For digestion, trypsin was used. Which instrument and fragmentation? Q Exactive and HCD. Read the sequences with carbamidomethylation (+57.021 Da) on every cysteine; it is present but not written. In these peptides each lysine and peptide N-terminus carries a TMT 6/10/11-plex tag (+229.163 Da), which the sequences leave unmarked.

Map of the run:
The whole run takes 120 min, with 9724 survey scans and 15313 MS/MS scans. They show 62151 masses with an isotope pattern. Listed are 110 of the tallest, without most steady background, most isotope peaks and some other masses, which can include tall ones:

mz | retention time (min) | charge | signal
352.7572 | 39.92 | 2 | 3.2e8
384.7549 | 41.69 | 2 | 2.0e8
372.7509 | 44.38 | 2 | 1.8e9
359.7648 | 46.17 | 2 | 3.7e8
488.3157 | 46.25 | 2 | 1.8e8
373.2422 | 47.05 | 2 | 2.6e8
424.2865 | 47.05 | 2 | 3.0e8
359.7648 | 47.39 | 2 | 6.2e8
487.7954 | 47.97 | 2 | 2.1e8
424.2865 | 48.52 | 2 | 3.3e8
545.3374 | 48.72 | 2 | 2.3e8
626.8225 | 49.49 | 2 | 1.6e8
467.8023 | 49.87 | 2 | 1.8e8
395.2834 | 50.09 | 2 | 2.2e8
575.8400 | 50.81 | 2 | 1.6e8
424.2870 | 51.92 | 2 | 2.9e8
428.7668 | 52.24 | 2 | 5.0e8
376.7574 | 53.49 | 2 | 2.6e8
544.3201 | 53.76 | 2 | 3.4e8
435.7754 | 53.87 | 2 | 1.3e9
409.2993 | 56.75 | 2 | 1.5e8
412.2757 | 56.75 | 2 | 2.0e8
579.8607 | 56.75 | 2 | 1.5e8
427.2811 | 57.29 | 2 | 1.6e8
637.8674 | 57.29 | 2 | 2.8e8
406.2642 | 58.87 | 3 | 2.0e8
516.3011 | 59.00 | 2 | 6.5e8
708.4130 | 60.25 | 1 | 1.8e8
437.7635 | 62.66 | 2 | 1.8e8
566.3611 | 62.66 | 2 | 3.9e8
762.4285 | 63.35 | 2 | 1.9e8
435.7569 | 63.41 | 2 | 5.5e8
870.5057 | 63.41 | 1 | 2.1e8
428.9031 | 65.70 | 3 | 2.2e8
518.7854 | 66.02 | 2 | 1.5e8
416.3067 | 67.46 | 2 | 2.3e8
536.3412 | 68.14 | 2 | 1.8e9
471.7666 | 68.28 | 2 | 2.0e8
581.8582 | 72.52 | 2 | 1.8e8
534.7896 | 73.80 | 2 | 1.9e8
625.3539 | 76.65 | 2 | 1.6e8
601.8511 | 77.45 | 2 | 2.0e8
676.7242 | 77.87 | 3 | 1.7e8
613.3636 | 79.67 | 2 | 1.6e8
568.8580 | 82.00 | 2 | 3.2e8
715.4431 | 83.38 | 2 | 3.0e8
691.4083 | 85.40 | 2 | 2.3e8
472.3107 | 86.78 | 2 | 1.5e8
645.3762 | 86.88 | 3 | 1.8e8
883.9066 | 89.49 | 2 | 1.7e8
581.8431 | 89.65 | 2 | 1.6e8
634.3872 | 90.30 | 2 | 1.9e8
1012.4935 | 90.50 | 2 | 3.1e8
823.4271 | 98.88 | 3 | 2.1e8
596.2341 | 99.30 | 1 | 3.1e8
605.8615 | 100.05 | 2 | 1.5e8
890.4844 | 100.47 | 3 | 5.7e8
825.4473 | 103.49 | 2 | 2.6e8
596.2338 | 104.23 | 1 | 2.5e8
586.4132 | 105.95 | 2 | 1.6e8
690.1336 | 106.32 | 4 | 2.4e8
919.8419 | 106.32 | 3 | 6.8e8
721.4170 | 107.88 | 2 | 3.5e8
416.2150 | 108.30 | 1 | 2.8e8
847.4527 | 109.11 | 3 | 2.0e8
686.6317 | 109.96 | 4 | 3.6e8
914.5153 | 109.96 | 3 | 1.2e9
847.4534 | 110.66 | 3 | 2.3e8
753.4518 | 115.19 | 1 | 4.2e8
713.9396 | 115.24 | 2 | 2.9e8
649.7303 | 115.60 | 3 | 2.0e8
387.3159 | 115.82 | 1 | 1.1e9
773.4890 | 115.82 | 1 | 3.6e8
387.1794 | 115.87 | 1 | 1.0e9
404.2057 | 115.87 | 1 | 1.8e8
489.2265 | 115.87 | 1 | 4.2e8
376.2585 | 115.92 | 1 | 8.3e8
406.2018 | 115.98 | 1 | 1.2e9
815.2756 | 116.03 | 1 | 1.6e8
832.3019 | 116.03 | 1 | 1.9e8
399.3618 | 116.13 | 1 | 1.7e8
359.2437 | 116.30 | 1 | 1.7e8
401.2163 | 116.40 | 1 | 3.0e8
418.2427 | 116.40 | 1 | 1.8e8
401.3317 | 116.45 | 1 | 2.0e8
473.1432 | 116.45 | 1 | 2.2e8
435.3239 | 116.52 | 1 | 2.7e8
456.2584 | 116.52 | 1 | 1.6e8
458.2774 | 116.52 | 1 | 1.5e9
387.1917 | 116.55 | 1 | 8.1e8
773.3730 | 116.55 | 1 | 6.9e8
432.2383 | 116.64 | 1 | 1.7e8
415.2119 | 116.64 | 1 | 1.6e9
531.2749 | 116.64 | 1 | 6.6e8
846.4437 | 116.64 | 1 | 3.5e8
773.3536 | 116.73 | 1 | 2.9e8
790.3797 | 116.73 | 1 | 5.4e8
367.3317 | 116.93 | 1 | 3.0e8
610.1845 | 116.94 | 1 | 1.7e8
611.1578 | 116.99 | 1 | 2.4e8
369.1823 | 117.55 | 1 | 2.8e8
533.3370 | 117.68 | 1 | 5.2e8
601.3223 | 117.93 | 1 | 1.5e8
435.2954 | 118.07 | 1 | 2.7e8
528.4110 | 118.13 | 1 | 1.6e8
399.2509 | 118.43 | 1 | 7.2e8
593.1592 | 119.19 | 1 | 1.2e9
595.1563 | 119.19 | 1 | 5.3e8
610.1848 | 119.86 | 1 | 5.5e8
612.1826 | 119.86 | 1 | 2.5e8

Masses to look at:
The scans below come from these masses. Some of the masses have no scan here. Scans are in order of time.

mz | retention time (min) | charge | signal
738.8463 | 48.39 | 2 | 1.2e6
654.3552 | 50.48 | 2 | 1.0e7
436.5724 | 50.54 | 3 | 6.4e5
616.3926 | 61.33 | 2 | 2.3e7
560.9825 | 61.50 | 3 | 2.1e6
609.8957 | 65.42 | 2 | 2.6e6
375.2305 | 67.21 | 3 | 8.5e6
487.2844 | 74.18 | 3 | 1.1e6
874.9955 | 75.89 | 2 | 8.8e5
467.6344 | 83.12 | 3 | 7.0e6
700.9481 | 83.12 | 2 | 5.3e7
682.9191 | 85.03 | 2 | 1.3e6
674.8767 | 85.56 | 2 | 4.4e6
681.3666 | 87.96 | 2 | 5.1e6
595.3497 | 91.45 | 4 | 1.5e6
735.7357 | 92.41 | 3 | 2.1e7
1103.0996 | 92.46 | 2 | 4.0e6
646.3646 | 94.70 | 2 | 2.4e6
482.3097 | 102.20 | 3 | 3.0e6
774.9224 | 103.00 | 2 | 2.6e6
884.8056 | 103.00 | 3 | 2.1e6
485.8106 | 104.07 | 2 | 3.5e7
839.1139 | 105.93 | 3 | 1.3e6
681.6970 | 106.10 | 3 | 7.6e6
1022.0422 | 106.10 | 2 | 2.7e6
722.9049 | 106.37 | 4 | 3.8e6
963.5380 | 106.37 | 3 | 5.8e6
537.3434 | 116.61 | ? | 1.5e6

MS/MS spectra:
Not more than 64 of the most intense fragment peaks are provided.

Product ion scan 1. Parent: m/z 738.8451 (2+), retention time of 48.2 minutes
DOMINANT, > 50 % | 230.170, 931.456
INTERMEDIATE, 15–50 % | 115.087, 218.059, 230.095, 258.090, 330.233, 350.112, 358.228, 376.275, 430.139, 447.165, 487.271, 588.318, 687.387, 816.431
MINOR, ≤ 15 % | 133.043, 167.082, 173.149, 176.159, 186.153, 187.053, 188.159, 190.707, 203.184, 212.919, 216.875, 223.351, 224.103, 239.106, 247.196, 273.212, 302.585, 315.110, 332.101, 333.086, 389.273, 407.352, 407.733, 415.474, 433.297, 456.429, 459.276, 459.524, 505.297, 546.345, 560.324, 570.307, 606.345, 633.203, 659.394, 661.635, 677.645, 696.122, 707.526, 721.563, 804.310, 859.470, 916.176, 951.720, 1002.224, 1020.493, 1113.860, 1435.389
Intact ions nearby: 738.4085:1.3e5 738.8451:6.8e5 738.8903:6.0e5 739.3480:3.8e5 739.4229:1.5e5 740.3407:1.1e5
Putative IDs:
1. QETVEDVPCGN - confident, 99%
Identified fragments: 350.112 is y(3), 447.165 is y(4), 358.228 is b(1), 487.271 is b(2), 588.318 is b(3), 687.387 is b(4), 816.431 is b(5), 931.456 is b(6), 332.101 is y(3)-H2O, 333.086 is y(3)-NH3, 430.139 is y(4)-NH3, 570.307 is b(3)-H2O, 330.233 is a(1), 459.276 is a(2), 560.324 is a(3), 659.394 is a(4), 218.059 is int. CG, 230.095 is int. PC-CO, 258.090 is int. PC, 315.110 is int. PCG, 133.043 is immonium C(cam), 230.170 is whole tag

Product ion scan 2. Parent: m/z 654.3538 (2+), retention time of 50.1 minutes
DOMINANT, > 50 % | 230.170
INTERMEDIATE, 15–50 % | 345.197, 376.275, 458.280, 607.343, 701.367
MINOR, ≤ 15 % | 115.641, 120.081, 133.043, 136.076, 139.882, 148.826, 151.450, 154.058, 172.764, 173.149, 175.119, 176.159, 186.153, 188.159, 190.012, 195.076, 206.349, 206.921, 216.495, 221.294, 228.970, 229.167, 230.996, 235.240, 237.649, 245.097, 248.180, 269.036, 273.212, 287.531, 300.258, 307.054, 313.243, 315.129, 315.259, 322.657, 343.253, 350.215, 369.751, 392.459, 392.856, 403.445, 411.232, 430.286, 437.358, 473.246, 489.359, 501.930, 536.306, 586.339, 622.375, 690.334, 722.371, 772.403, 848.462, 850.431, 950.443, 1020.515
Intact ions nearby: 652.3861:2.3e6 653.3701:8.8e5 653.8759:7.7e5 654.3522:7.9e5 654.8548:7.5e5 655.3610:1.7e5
Putative IDs:
1. DIQDACK - confident, 99%
Identified fragments: 376.275 is y(1), 536.306 is y(2), 607.343 is y(3), 722.371 is y(4), 850.431 is y(5), 345.197 is b(1), 458.280 is b(2), 586.339 is b(3), 701.367 is b(4), 772.403 is b(5), 430.286 is a(2), 315.129 is int. QDA, 133.043 is immonium C(cam), 230.170 is whole tag

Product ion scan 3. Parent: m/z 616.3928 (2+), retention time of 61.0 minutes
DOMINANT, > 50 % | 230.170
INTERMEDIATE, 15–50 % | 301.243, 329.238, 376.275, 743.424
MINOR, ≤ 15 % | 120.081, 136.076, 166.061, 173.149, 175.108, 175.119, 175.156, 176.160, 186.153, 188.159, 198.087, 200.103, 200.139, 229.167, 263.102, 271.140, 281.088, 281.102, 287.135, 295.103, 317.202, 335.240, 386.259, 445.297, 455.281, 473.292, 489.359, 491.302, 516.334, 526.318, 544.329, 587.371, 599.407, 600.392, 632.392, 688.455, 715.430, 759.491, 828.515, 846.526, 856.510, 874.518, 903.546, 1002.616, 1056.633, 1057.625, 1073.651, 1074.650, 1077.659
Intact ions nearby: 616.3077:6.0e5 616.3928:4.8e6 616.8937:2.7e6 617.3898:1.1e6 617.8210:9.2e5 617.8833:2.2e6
Putative IDs:
1. VGSAAQIK - possible, 40%
2. VGSAAQLK - possible, 40%
Identified fragments for the leading candidate: 376.275 is y(1), 489.359 is y(2), 688.455 is y(4), 759.491 is y(5), 846.526 is y(6), 903.546 is y(7), 329.238 is b(1), 386.259 is b(2), 473.292 is b(3), 544.329 is b(4), 743.424 is b(6), 856.510 is b(7), 599.407 is y(3)-H2O, 600.392 is y(3)-NH3, 828.515 is y(6)-H2O, 455.281 is b(3)-H2O, 526.318 is b(4)-H2O, 301.243 is a(1), 445.297 is a(3), 516.334 is a(4), 715.430 is a(6), 200.103 is int. AQ, 271.140 is int. AAQ, 287.135 is int. GSAA, 230.170 is whole tag

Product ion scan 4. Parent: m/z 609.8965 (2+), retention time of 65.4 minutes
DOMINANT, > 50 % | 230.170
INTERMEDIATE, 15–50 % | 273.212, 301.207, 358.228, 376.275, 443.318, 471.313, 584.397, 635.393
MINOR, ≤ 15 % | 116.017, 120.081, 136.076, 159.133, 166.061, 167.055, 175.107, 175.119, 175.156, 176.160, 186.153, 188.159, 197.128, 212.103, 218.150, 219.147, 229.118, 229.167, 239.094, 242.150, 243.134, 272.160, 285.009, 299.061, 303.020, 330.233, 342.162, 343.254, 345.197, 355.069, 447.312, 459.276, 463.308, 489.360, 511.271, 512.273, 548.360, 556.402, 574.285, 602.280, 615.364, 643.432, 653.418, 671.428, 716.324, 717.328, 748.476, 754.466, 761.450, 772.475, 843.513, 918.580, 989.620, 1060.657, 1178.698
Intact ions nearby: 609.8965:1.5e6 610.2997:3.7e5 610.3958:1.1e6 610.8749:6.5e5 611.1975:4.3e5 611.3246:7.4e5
Putative IDs:
1. AGIISTAK - confident, 99%
Identified fragments: 376.275 is y(1), 447.312 is y(2), 548.360 is y(3), 635.393 is y(4), 748.476 is y(5), 918.580 is y(7), 301.207 is b(1), 358.228 is b(2), 471.313 is b(3), 584.397 is b(4), 671.428 is b(5), 772.475 is b(6), 843.513 is b(7), 653.418 is b(5)-H2O, 754.466 is b(6)-H2O, 273.212 is a(1), 330.233 is a(2), 443.318 is a(3), 556.402 is a(4), 643.432 is a(5), 230.170 is whole tag

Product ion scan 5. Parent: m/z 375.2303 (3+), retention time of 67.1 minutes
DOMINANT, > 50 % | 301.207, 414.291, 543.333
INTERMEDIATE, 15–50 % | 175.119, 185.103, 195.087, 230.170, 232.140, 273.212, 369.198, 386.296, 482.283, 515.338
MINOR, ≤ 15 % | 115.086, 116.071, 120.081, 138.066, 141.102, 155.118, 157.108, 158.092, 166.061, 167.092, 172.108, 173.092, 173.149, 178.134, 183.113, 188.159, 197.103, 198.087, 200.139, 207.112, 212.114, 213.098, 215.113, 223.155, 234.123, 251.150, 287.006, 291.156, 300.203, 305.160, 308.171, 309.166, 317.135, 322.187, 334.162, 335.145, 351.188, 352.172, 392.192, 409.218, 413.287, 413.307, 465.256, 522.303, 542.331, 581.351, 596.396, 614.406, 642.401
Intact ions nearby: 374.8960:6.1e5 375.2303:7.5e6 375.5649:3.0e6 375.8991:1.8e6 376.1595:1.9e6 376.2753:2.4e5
Putative IDs:
1. ALEVIHGR - confident, 99%
Identified fragments: 175.119 is y(1), 232.140 is y(2), 369.198 is y(3), 185.103 is y(3)++, 482.283 is y(4), 581.351 is y(5), 301.207 is b(1), 414.291 is b(2), 543.333 is b(3), 642.401 is b(4), 157.108 is y(1)-H2O, 158.092 is y(1)-NH3, 215.113 is y(2)-NH3, 351.188 is y(3)-H2O, 352.172 is y(3)-NH3, 465.256 is y(4)-NH3, 273.212 is a(1), 386.296 is a(2), 515.338 is a(3), 614.406 is a(4), 167.092 is int. HG-CO, 195.087 is int. HG, 223.155 is int. IH-CO, 251.150 is int. IH, 308.171 is int. IHG, 230.170 is whole tag

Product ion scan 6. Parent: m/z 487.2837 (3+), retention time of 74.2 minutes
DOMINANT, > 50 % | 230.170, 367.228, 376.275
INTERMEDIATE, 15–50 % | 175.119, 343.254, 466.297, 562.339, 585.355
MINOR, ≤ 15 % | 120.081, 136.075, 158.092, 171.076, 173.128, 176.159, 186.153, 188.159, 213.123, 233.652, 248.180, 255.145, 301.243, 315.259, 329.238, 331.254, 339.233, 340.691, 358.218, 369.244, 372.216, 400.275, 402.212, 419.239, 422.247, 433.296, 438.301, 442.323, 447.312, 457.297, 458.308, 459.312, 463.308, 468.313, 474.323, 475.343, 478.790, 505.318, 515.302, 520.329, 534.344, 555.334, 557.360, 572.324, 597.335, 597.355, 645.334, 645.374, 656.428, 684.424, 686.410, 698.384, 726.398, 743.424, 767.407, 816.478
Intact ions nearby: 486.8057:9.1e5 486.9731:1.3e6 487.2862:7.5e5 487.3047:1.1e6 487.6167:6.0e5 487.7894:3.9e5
Putative IDs:
1. HVMTSIGEK - confident, 99%
Identified fragments: 376.275 is y(1), 505.318 is y(2), 562.339 is y(3), 367.228 is b(1), 466.297 is b(2), 233.652 is b(2)++, 597.335 is b(3), 698.384 is b(4), 340.691 is b(4)-H2O++, 767.407 is b(5)-H2O, 339.233 is a(1), 438.301 is a(2), 230.170 is whole tag

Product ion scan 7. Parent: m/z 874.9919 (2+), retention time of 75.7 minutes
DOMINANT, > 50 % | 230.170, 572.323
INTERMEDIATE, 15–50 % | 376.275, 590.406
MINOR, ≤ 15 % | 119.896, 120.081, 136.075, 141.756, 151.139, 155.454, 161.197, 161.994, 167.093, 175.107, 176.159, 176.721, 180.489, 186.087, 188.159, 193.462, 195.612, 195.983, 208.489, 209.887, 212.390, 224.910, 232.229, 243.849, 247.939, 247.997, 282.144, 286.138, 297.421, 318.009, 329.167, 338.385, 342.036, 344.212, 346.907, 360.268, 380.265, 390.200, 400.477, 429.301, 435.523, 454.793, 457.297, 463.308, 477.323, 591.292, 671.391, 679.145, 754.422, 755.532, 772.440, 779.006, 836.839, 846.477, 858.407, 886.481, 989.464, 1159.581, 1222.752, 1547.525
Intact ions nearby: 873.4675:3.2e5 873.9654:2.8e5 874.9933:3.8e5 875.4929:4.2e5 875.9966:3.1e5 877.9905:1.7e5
Putative IDs:
1. GGLDVTNASDLTK - confident, 99%
Identified fragments: 376.275 is y(1), 477.323 is y(2), 590.406 is y(3), 344.212 is b(2), 457.297 is b(3), 572.323 is b(4), 671.391 is b(5), 772.440 is b(6), 886.481 is b(7), 1159.581 is b(10), 846.477 is y(6)-NH3, 754.422 is b(6)-H2O, 429.301 is a(3), 186.087 is int. NA, 286.138 is int. GLD, 230.170 is whole tag

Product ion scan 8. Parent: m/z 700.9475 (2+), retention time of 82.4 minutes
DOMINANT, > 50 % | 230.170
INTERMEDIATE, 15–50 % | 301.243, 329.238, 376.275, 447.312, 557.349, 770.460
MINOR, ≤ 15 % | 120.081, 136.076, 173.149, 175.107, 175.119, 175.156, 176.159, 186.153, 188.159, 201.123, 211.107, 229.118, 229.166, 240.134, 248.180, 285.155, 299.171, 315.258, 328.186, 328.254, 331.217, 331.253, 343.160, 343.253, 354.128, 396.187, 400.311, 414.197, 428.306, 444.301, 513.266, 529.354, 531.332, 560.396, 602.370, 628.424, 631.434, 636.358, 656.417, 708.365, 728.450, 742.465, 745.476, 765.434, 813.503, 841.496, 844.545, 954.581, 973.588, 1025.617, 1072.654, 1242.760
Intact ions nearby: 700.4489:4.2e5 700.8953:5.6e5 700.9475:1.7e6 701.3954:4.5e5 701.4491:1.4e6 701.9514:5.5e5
Putative IDs:
1. VVEVNALAK - confident, 99%
Identified fragments: 376.275 is y(1), 447.312 is y(2), 560.396 is y(3), 631.434 is y(4), 745.476 is y(5), 844.545 is y(6), 973.588 is y(7), 1072.654 is y(8), 329.238 is b(1), 428.306 is b(2), 557.349 is b(3), 656.417 is b(4), 770.460 is b(5), 841.496 is b(6), 954.581 is b(7), 1025.617 is b(8), 728.450 is y(5)-NH3, 301.243 is a(1), 400.311 is a(2), 529.354 is a(3), 628.424 is a(4), 742.465 is a(5), 813.503 is a(6), 201.123 is int. VE-CO, 211.107 is int. VE-H2O, 229.118 is int. VE, 285.155 is int. VNA, 299.171 is int. NAL, 328.186 is int. VEV, 343.160 is int. EVN, 414.197 is int. EVNA, 230.170 is whole tag

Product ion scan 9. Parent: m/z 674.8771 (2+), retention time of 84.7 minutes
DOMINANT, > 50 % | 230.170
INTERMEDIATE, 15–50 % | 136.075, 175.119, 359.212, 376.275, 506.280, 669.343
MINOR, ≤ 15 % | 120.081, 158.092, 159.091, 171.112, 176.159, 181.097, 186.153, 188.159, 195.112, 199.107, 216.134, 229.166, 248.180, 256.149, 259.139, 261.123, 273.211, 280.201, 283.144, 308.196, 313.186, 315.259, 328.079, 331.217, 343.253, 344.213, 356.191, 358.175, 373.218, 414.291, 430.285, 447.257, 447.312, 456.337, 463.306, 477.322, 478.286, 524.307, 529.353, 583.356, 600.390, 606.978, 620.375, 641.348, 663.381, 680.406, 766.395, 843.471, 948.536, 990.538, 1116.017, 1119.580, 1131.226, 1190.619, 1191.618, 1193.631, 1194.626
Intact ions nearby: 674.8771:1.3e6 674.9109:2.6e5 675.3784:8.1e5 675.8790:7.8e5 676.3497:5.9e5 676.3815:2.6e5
Putative IDs: no confident match

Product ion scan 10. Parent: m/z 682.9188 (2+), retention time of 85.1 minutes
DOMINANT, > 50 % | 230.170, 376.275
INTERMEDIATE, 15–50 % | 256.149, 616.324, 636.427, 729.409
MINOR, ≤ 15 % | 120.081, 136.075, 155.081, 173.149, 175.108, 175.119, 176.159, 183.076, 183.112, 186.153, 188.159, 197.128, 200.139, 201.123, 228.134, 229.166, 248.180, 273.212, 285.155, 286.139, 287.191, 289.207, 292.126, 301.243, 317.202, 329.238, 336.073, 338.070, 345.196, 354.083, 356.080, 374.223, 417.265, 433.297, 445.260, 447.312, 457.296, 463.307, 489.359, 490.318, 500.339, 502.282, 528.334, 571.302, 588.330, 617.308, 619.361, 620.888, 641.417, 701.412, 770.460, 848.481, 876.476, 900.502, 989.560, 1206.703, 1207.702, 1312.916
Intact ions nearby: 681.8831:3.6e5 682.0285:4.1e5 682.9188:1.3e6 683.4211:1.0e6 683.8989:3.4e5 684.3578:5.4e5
Putative IDs:
1. SGAGNIFIK - probable, 95%
Identified fragments: 376.275 is y(1), 489.359 is y(2), 636.427 is y(3), 317.202 is b(1), 374.223 is b(2), 445.260 is b(3), 502.282 is b(4), 616.324 is b(5), 729.409 is b(6), 876.476 is b(7), 989.560 is b(8), 289.207 is a(1), 417.265 is a(3), 588.330 is a(5), 701.412 is a(6), 848.481 is a(7), 200.139 is int. NI-CO, 228.134 is int. NI, 285.155 is int. GNI, 120.081 is immonium F, 230.170 is whole tag

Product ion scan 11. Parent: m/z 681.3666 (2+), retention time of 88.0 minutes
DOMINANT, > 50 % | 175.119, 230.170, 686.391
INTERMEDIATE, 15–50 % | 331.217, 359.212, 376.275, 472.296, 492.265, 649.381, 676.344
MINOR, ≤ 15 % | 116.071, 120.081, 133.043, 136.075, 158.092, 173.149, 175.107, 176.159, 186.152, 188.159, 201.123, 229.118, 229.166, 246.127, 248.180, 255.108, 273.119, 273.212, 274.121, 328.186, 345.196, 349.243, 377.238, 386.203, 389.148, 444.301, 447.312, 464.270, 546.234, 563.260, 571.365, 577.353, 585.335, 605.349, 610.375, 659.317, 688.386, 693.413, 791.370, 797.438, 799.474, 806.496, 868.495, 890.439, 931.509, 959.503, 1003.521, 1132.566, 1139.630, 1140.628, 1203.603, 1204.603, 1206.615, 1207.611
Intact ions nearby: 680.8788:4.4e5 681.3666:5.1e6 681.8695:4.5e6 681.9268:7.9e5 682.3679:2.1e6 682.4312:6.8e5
Putative IDs:
1. EIVDLCLDR - confident, 99%
Identified fragments: 175.119 is y(1), 563.260 is y(4), 676.344 is y(5), 791.370 is y(6), 890.439 is y(7), 1003.521 is y(8), 359.212 is b(1), 472.296 is b(2), 571.365 is b(3), 686.391 is b(4), 799.474 is b(5), 959.503 is b(6), 158.092 is y(1)-NH3, 273.119 is y(2)-NH3, 386.203 is y(3)-NH3, 546.234 is y(4)-NH3, 659.317 is y(5)-NH3, 331.217 is a(1), 444.301 is a(2), 931.509 is a(6), 201.123 is int. DL-CO, 229.118 is int. DL, 246.127 is int. LC-CO, 274.121 is int. LC, 328.186 is int. IVD, 389.148 is int. DLC, 133.043 is immonium C(cam), 230.170 is whole tag

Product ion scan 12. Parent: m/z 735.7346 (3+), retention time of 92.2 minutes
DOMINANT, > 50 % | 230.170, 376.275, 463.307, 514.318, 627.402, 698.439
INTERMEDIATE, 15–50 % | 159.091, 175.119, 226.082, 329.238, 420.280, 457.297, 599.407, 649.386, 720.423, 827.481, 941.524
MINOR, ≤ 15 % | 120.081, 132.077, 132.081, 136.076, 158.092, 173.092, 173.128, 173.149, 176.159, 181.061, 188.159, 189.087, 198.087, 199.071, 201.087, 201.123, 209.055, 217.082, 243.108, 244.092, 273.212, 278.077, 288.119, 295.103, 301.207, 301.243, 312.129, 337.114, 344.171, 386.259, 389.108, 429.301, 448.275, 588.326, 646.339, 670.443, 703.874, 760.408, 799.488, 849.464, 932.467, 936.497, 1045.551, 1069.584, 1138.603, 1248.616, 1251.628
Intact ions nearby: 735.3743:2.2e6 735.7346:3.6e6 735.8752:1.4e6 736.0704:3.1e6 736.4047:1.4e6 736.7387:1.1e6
Putative IDs:
1. VGAGLAENQSLSEAWSK - confident, 99%
Identified fragments: 376.275 is y(1), 463.307 is y(2), 649.386 is y(3), 720.423 is y(4), 849.464 is y(5), 936.497 is y(6), 329.238 is b(1), 386.259 is b(2), 457.297 is b(3), 514.318 is b(4), 627.402 is b(5), 698.439 is b(6), 827.481 is b(7), 941.524 is b(8), 1069.584 is b(9), 1138.603 is b(10)-H2O, 301.243 is a(1), 429.301 is a(3), 599.407 is a(5), 670.443 is a(6), 799.488 is a(7), 173.092 is int. AE-CO, 173.128 is int. SL-CO, 189.087 is int. SE-CO, 199.071 is int. SE-H2O, 201.087 is int. AE, 201.123 is int. SL, 217.082 is int. SE, 226.082 is int. EN-H2O, 243.108 is int. NQ, 244.092 is int. EN, 288.119 is int. SEA, 159.091 is immonium W, 230.170 is whole tag

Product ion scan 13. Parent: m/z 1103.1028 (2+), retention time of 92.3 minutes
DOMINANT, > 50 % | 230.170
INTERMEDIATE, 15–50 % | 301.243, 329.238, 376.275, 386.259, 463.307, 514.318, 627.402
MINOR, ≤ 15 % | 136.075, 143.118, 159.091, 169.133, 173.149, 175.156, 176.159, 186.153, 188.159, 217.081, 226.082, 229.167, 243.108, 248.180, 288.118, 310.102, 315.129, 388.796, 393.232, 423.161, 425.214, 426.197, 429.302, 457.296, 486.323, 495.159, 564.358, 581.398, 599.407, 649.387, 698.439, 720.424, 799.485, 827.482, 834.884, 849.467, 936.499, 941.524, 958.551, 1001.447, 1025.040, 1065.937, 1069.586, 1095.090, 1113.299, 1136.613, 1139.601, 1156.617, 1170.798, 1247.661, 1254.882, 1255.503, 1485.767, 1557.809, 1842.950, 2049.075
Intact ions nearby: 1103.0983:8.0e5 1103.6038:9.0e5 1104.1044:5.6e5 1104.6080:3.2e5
Same neutral mass as scan 12, in a different charge state and at about the same time. The peaks in common include scan 12's b(8), b(9), y(1), y(2), y(3), y(4), y(5) and y(6).
Putative IDs:
1. VGAGLAENQSLSEAWSK - confident, 99%
Identified fragments: 376.275 is y(1), 463.307 is y(2), 649.387 is y(3), 720.424 is y(4), 849.467 is y(5), 936.499 is y(6), 1136.613 is y(8), 329.238 is b(1), 386.259 is b(2), 457.296 is b(3), 514.318 is b(4), 627.402 is b(5), 698.439 is b(6), 827.482 is b(7), 941.524 is b(8), 1069.586 is b(9), 1156.617 is b(10), 1485.767 is b(13), 301.243 is a(1), 429.302 is a(3), 486.323 is a(4), 599.407 is a(5), 799.485 is a(7), 217.081 is int. SE, 243.108 is int. NQ, 288.118 is int. SEA, 315.129 is int. AEN, 159.091 is immonium W, 230.170 is whole tag

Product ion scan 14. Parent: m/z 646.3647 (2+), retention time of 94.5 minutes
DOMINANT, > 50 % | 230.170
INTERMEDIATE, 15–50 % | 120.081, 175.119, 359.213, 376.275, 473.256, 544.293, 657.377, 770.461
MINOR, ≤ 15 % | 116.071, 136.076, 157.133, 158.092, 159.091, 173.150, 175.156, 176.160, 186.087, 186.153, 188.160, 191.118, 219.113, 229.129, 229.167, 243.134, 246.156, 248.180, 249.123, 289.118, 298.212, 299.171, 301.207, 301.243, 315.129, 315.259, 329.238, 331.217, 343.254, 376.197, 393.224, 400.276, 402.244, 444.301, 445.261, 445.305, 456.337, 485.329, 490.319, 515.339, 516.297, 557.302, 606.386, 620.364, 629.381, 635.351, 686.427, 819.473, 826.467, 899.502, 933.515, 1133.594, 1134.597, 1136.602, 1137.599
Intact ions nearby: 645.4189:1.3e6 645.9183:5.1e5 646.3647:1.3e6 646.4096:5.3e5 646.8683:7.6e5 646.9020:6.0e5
Putative IDs:
1. ENALLEFAR - confident, 99%
Identified fragments: 175.119 is y(1), 246.156 is y(2), 393.224 is y(3), 635.351 is y(5), 819.473 is y(7), 933.515 is y(8), 359.213 is b(1), 473.256 is b(2), 544.293 is b(3), 657.377 is b(4), 770.461 is b(5), 899.502 is b(6), 158.092 is y(1)-NH3, 229.129 is y(2)-NH3, 376.197 is y(3)-NH3, 331.217 is a(1), 445.261 is a(2), 516.297 is a(3), 629.381 is a(4), 186.087 is int. NA, 191.118 is int. FA-CO, 219.113 is int. FA, 243.134 is int. LE, 298.212 is int. ALL, 299.171 is int. NAL, 120.081 is immonium F, 230.170 is whole tag

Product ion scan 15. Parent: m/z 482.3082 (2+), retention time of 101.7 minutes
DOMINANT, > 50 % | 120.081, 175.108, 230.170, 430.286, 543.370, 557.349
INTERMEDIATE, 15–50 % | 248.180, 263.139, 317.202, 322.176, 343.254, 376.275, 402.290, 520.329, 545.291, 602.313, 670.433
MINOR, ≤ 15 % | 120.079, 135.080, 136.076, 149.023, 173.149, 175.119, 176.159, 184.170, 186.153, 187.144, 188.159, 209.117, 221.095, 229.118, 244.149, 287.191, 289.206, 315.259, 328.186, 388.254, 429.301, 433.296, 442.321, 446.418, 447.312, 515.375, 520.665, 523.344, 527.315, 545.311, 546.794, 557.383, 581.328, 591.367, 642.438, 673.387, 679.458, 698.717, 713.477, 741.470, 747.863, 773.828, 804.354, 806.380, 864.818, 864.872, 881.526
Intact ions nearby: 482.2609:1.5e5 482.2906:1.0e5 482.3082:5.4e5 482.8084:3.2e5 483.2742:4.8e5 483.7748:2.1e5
Putative IDs:
1. SLLVFVG - probable, 90%
Identified fragments: 175.108 is y(2), 322.176 is y(3), 317.202 is b(1), 430.286 is b(2), 543.370 is b(3), 642.438 is b(4), 289.206 is a(1), 402.290 is a(2), 515.375 is a(3), 120.081 is immonium F, 230.170 is whole tag

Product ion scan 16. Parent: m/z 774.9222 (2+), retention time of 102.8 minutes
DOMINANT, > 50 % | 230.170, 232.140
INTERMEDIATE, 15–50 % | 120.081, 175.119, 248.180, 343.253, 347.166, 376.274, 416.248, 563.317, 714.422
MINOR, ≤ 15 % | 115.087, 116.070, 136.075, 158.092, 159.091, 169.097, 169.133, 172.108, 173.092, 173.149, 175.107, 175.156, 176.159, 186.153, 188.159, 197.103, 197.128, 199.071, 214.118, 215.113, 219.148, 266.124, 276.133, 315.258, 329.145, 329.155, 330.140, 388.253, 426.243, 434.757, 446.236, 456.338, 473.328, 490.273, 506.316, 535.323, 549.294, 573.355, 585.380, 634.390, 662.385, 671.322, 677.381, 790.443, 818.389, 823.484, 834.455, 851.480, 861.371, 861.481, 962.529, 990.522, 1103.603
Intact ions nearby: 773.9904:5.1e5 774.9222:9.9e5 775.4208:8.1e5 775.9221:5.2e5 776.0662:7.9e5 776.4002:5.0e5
Putative IDs:
1. WFVQAELVN[Deamidated]GR - confident, 99%
Identified fragments: 175.119 is y(1), 232.140 is y(2), 347.166 is y(3), 446.236 is y(4), 416.248 is b(1), 563.317 is b(2), 662.385 is b(3), 790.443 is b(4), 861.481 is b(5), 990.522 is b(6), 1103.603 is b(7), 158.092 is y(1)-NH3, 215.113 is y(2)-NH3, 329.155 is y(3)-H2O, 330.140 is y(3)-NH3, 388.253 is a(1), 535.323 is a(2), 634.390 is a(3), 962.529 is a(6), 329.145 is int. QAE, 120.081 is immonium F, 159.091 is immonium W, 230.170 is whole tag

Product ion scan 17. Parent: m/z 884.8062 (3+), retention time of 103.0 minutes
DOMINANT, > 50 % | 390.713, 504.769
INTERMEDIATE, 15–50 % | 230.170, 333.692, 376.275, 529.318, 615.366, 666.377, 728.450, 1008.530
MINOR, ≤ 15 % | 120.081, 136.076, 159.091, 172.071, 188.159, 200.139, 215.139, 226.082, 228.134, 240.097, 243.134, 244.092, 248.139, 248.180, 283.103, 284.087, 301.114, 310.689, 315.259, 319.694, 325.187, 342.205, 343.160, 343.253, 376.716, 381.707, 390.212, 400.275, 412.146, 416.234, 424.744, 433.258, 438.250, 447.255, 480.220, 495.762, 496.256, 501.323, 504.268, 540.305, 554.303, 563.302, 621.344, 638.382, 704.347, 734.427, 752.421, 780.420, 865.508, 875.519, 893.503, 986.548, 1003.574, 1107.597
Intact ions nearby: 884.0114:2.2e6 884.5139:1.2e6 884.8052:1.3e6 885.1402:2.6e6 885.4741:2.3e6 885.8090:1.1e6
Putative IDs:
1. LGEHNIDVLEGNEQFIN[Ammonia-loss]AAK - possible, 40%
Identified fragments: 376.275 is y(1), 615.366 is y(4), 728.450 is y(5), 875.519 is y(6), 1003.574 is y(7), 343.253 is b(1), 400.275 is b(2), 529.318 is b(3), 666.377 is b(4), 333.692 is b(4)++, 780.420 is b(5), 390.713 is b(5)++, 893.503 is b(6), 447.255 is b(6)++, 1008.530 is b(7), 504.769 is b(7)++, 1107.597 is b(8), 554.303 is b(8)++, 986.548 is y(7)-NH3, 381.707 is b(5)-H2O++, 438.250 is b(6)-H2O++, 495.762 is b(7)-H2O++, 496.256 is b(7)-NH3++, 315.259 is a(1), 501.323 is a(3), 638.382 is a(4), 752.421 is a(5), 865.508 is a(6), 172.071 is int. GN, 200.139 is int. NI-CO, 215.139 is int. LE-CO, 226.082 is int. NE-H2O, 228.134 is int. NI, 240.097 is int. N[Ammonia-loss]AA, 243.134 is int. LE, 244.092 is int. NE, 283.103 is int. EGN-H2O, 301.114 is int. EGN, 343.160 is int. NID, 480.220 is int. HNID, 120.081 is immonium F, 230.170 is whole tag

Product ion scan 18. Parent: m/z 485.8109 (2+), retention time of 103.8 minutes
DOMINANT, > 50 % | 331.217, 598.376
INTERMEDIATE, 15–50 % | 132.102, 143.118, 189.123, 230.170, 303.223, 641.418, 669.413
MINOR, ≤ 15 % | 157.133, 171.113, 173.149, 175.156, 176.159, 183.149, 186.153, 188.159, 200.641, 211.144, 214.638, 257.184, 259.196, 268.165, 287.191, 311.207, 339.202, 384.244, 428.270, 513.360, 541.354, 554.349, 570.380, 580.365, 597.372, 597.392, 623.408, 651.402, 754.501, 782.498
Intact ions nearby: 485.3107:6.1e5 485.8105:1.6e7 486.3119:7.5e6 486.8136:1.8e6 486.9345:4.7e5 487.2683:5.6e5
Putative IDs:
1. TPLGALGL - confident, 99%
Identified fragments: 132.102 is y(1), 189.123 is y(2), 331.217 is b(1), 428.270 is b(2), 541.354 is b(3), 598.376 is b(4), 669.413 is b(5), 782.498 is b(6), 171.113 is y(2)-H2O, 580.365 is b(4)-H2O, 651.402 is b(5)-H2O, 303.223 is a(1), 513.360 is a(3), 570.380 is a(4), 641.418 is a(5), 754.501 is a(6), 183.149 is int. PL-CO, 211.144 is int. PL, 268.165 is int. PLG, 339.202 is int. PLGA, 230.170 is whole tag

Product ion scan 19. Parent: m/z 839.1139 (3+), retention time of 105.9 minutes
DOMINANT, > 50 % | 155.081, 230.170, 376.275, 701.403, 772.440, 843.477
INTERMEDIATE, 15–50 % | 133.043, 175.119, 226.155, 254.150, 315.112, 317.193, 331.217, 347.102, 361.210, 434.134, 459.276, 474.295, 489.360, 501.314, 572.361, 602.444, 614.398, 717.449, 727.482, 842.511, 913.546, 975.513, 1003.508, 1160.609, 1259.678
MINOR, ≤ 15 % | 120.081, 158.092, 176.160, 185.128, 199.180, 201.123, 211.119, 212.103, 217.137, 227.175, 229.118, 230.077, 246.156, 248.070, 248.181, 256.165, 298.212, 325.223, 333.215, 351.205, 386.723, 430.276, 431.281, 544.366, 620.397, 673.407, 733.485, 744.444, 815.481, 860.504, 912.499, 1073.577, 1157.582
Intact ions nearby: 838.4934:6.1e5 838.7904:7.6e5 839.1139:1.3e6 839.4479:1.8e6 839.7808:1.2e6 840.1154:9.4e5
Putative IDs:
1. TQLEAACPGVVSCADILALAAR - confident, 99%
Identified fragments: 175.119 is y(1), 246.156 is y(2), 317.193 is y(3), 430.276 is y(4), 501.314 is y(5), 614.398 is y(6), 727.482 is y(7), 842.511 is y(8), 913.546 is y(9), 1073.577 is y(10), 1160.609 is y(11), 1259.678 is y(12), 331.217 is b(1), 459.276 is b(2), 572.361 is b(3), 701.403 is b(4), 772.440 is b(5), 843.477 is b(6), 1003.508 is b(7), 1157.582 is b(9), 158.092 is y(1)-NH3, 431.281 is a(2), 544.366 is a(3), 673.407 is a(4), 744.444 is a(5), 815.481 is a(6), 975.513 is a(7), 155.081 is int. PG, 185.128 is int. LA, 199.180 is int. IL-CO, 201.123 is int. DI-CO, 227.175 is int. IL, 229.118 is int. DI, 248.070 is int. SC, 254.150 is int. PGV, 256.165 is int. GVV, 298.212 is int. ILA, 315.112 is int. CPG, 347.102 is int. CAD, 434.134 is int. SCAD, 133.043 is immonium C(cam), 230.170 is whole tag

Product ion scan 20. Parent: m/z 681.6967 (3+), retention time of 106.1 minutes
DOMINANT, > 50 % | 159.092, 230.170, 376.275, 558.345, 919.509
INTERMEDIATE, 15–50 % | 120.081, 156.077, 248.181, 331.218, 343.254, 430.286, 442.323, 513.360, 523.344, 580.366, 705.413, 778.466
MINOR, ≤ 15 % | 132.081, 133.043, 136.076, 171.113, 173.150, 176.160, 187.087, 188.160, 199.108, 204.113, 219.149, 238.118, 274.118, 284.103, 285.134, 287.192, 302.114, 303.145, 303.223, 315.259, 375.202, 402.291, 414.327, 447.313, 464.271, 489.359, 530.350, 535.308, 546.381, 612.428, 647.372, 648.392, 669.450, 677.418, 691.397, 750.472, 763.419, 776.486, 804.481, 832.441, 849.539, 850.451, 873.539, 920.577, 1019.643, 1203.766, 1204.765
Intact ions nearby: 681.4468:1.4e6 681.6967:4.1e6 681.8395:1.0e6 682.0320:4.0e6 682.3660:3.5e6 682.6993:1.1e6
Putative IDs:
1. TVQFVDWCPTGFK - confident, 99%
Identified fragments: 376.275 is y(1), 523.344 is y(2), 580.366 is y(3), 778.466 is y(5), 331.218 is b(1), 430.286 is b(2), 558.345 is b(3), 705.413 is b(4), 804.481 is b(5), 919.509 is b(6), 303.223 is a(1), 402.291 is a(2), 530.350 is a(3), 677.418 is a(4), 776.486 is a(5), 171.113 is int. PT-CO, 199.108 is int. PT, 274.118 is int. DW-CO, 302.114 is int. DW, 375.202 is int. VQF, 120.081 is immonium F, 133.043 is immonium C(cam), 159.092 is immonium W, 230.170 is whole tag

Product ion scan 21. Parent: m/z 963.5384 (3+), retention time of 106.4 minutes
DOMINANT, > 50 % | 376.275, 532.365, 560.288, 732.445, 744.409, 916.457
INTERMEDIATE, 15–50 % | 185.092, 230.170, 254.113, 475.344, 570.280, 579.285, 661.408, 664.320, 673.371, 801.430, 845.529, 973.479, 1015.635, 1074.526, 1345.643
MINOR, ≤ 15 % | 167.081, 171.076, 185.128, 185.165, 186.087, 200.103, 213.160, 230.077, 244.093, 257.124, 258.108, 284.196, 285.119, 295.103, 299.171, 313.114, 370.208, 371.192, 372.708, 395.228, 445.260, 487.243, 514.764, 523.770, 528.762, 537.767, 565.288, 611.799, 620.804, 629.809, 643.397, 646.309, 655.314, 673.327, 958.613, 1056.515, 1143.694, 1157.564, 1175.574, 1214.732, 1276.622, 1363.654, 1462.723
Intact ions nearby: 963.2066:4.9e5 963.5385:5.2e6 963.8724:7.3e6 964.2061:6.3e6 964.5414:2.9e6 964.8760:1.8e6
Putative IDs:
1. TNDLAGDGTTTSVVLAQGLIAEGVK - confident, 99%
Identified fragments: 376.275 is y(1), 475.344 is y(2), 532.365 is y(3), 661.408 is y(4), 732.445 is y(5), 845.529 is y(6), 958.613 is y(7), 1015.635 is y(8), 1143.694 is y(9), 1214.732 is y(10), 445.260 is b(2), 560.288 is b(3), 673.371 is b(4), 744.409 is b(5), 801.430 is b(6), 916.457 is b(7), 973.479 is b(8), 1074.526 is b(9), 1175.574 is b(10), 1276.622 is b(11), 1363.654 is b(12), 1462.723 is b(13), 643.397 is y(4)-H2O, 1056.515 is b(9)-H2O, 1157.564 is b(10)-H2O, 1345.643 is b(12)-H2O, 185.128 is int. LA, 185.165 is int. VL-CO, 186.087 is int. QG, 200.103 is int. AQ, 213.160 is int. VL, 230.077 is int. ND, 244.093 is int. AGD, 257.124 is int. AQG, 258.108 is int. AEG, 284.196 is int. VLA, 299.171 is int. QGL, 370.208 is int. LAQG, 371.192 is int. IAEG, 230.170 is whole tag

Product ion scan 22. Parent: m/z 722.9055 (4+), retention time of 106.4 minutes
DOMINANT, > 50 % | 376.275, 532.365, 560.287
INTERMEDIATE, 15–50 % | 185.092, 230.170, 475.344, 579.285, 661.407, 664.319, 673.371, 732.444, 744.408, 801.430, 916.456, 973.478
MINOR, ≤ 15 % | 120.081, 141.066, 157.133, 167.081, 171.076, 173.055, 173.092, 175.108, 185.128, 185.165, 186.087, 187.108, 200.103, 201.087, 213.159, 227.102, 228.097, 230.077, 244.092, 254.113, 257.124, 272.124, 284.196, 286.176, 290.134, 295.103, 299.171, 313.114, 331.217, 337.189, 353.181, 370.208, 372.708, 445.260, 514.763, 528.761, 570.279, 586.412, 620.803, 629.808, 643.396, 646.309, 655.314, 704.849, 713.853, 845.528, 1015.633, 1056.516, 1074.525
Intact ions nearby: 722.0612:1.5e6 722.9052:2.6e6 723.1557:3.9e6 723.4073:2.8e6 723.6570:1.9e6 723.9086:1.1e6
Same neutral mass as scan 21, in a different charge state and at about the same time. Shared peaks include that scan's b(9), y(1), y(2), y(3), y(4), y(5), y(6) and y(8).
Putative IDs:
1. TNDLAGDGTTTSVVLAQGLIAEGVK - confident, 99%
Identified fragments: 376.275 is y(1), 475.344 is y(2), 532.365 is y(3), 661.407 is y(4), 732.444 is y(5), 845.528 is y(6), 1015.633 is y(8), 331.217 is b(1), 445.260 is b(2), 560.287 is b(3), 673.371 is b(4), 744.408 is b(5), 801.430 is b(6), 916.456 is b(7), 973.478 is b(8), 1074.525 is b(9), 643.396 is y(4)-H2O, 1056.516 is b(9)-H2O, 157.133 is int. LA-CO, 173.055 is int. GD, 173.092 is int. AE-CO, 185.128 is int. LA, 185.165 is int. VL-CO, 186.087 is int. QG, 187.108 is int. SV, 200.103 is int. AQ, 201.087 is int. AE, 213.159 is int. VL, 230.077 is int. ND, 244.092 is int. AGD, 257.124 is int. AQG, 272.124 is int. TTS-H2O, 284.196 is int. VLA, 286.176 is int. SVV, 290.134 is int. TTS, 299.171 is int. QGL, 370.208 is int. LAQG, 230.170 is whole tag

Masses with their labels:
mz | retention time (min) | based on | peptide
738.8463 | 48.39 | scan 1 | QETVEDVPCGN
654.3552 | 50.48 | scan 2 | DIQDACK
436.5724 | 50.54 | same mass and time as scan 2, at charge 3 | DIQDACK
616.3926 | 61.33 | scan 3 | VGSAAQIK (I or L uncertain)
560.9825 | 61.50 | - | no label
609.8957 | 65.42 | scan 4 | AGIISTAK
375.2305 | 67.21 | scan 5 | ALEVIHGR
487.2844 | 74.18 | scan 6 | HVMTSIGEK
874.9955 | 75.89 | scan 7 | GGLDVTNASDLTK
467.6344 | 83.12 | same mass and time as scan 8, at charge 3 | VVEVNALAK
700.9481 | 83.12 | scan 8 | VVEVNALAK
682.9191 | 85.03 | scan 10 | SGAGNIFIK
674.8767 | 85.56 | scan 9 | no label
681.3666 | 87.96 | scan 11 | EIVDLCLDR
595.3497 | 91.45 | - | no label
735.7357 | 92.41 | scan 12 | VGAGLAENQSLSEAWSK
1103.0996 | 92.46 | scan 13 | VGAGLAENQSLSEAWSK
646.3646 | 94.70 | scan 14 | ENALLEFAR
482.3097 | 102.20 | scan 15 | SLLVFVG
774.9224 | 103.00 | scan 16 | WFVQAELVN[Deamidated]GR
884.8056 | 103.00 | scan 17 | LGEHNIDVLEGNEQFIN[Ammonia-loss]AAK (only a guess)
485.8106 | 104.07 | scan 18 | TPLGALGL
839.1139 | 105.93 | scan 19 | TQLEAACPGVVSCADILALAAR
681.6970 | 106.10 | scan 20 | TVQFVDWCPTGFK
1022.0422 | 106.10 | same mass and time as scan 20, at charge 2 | TVQFVDWCPTGFK
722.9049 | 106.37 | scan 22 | TNDLAGDGTTTSVVLAQGLIAEGVK
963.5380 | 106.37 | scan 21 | TNDLAGDGTTTSVVLAQGLIAEGVK
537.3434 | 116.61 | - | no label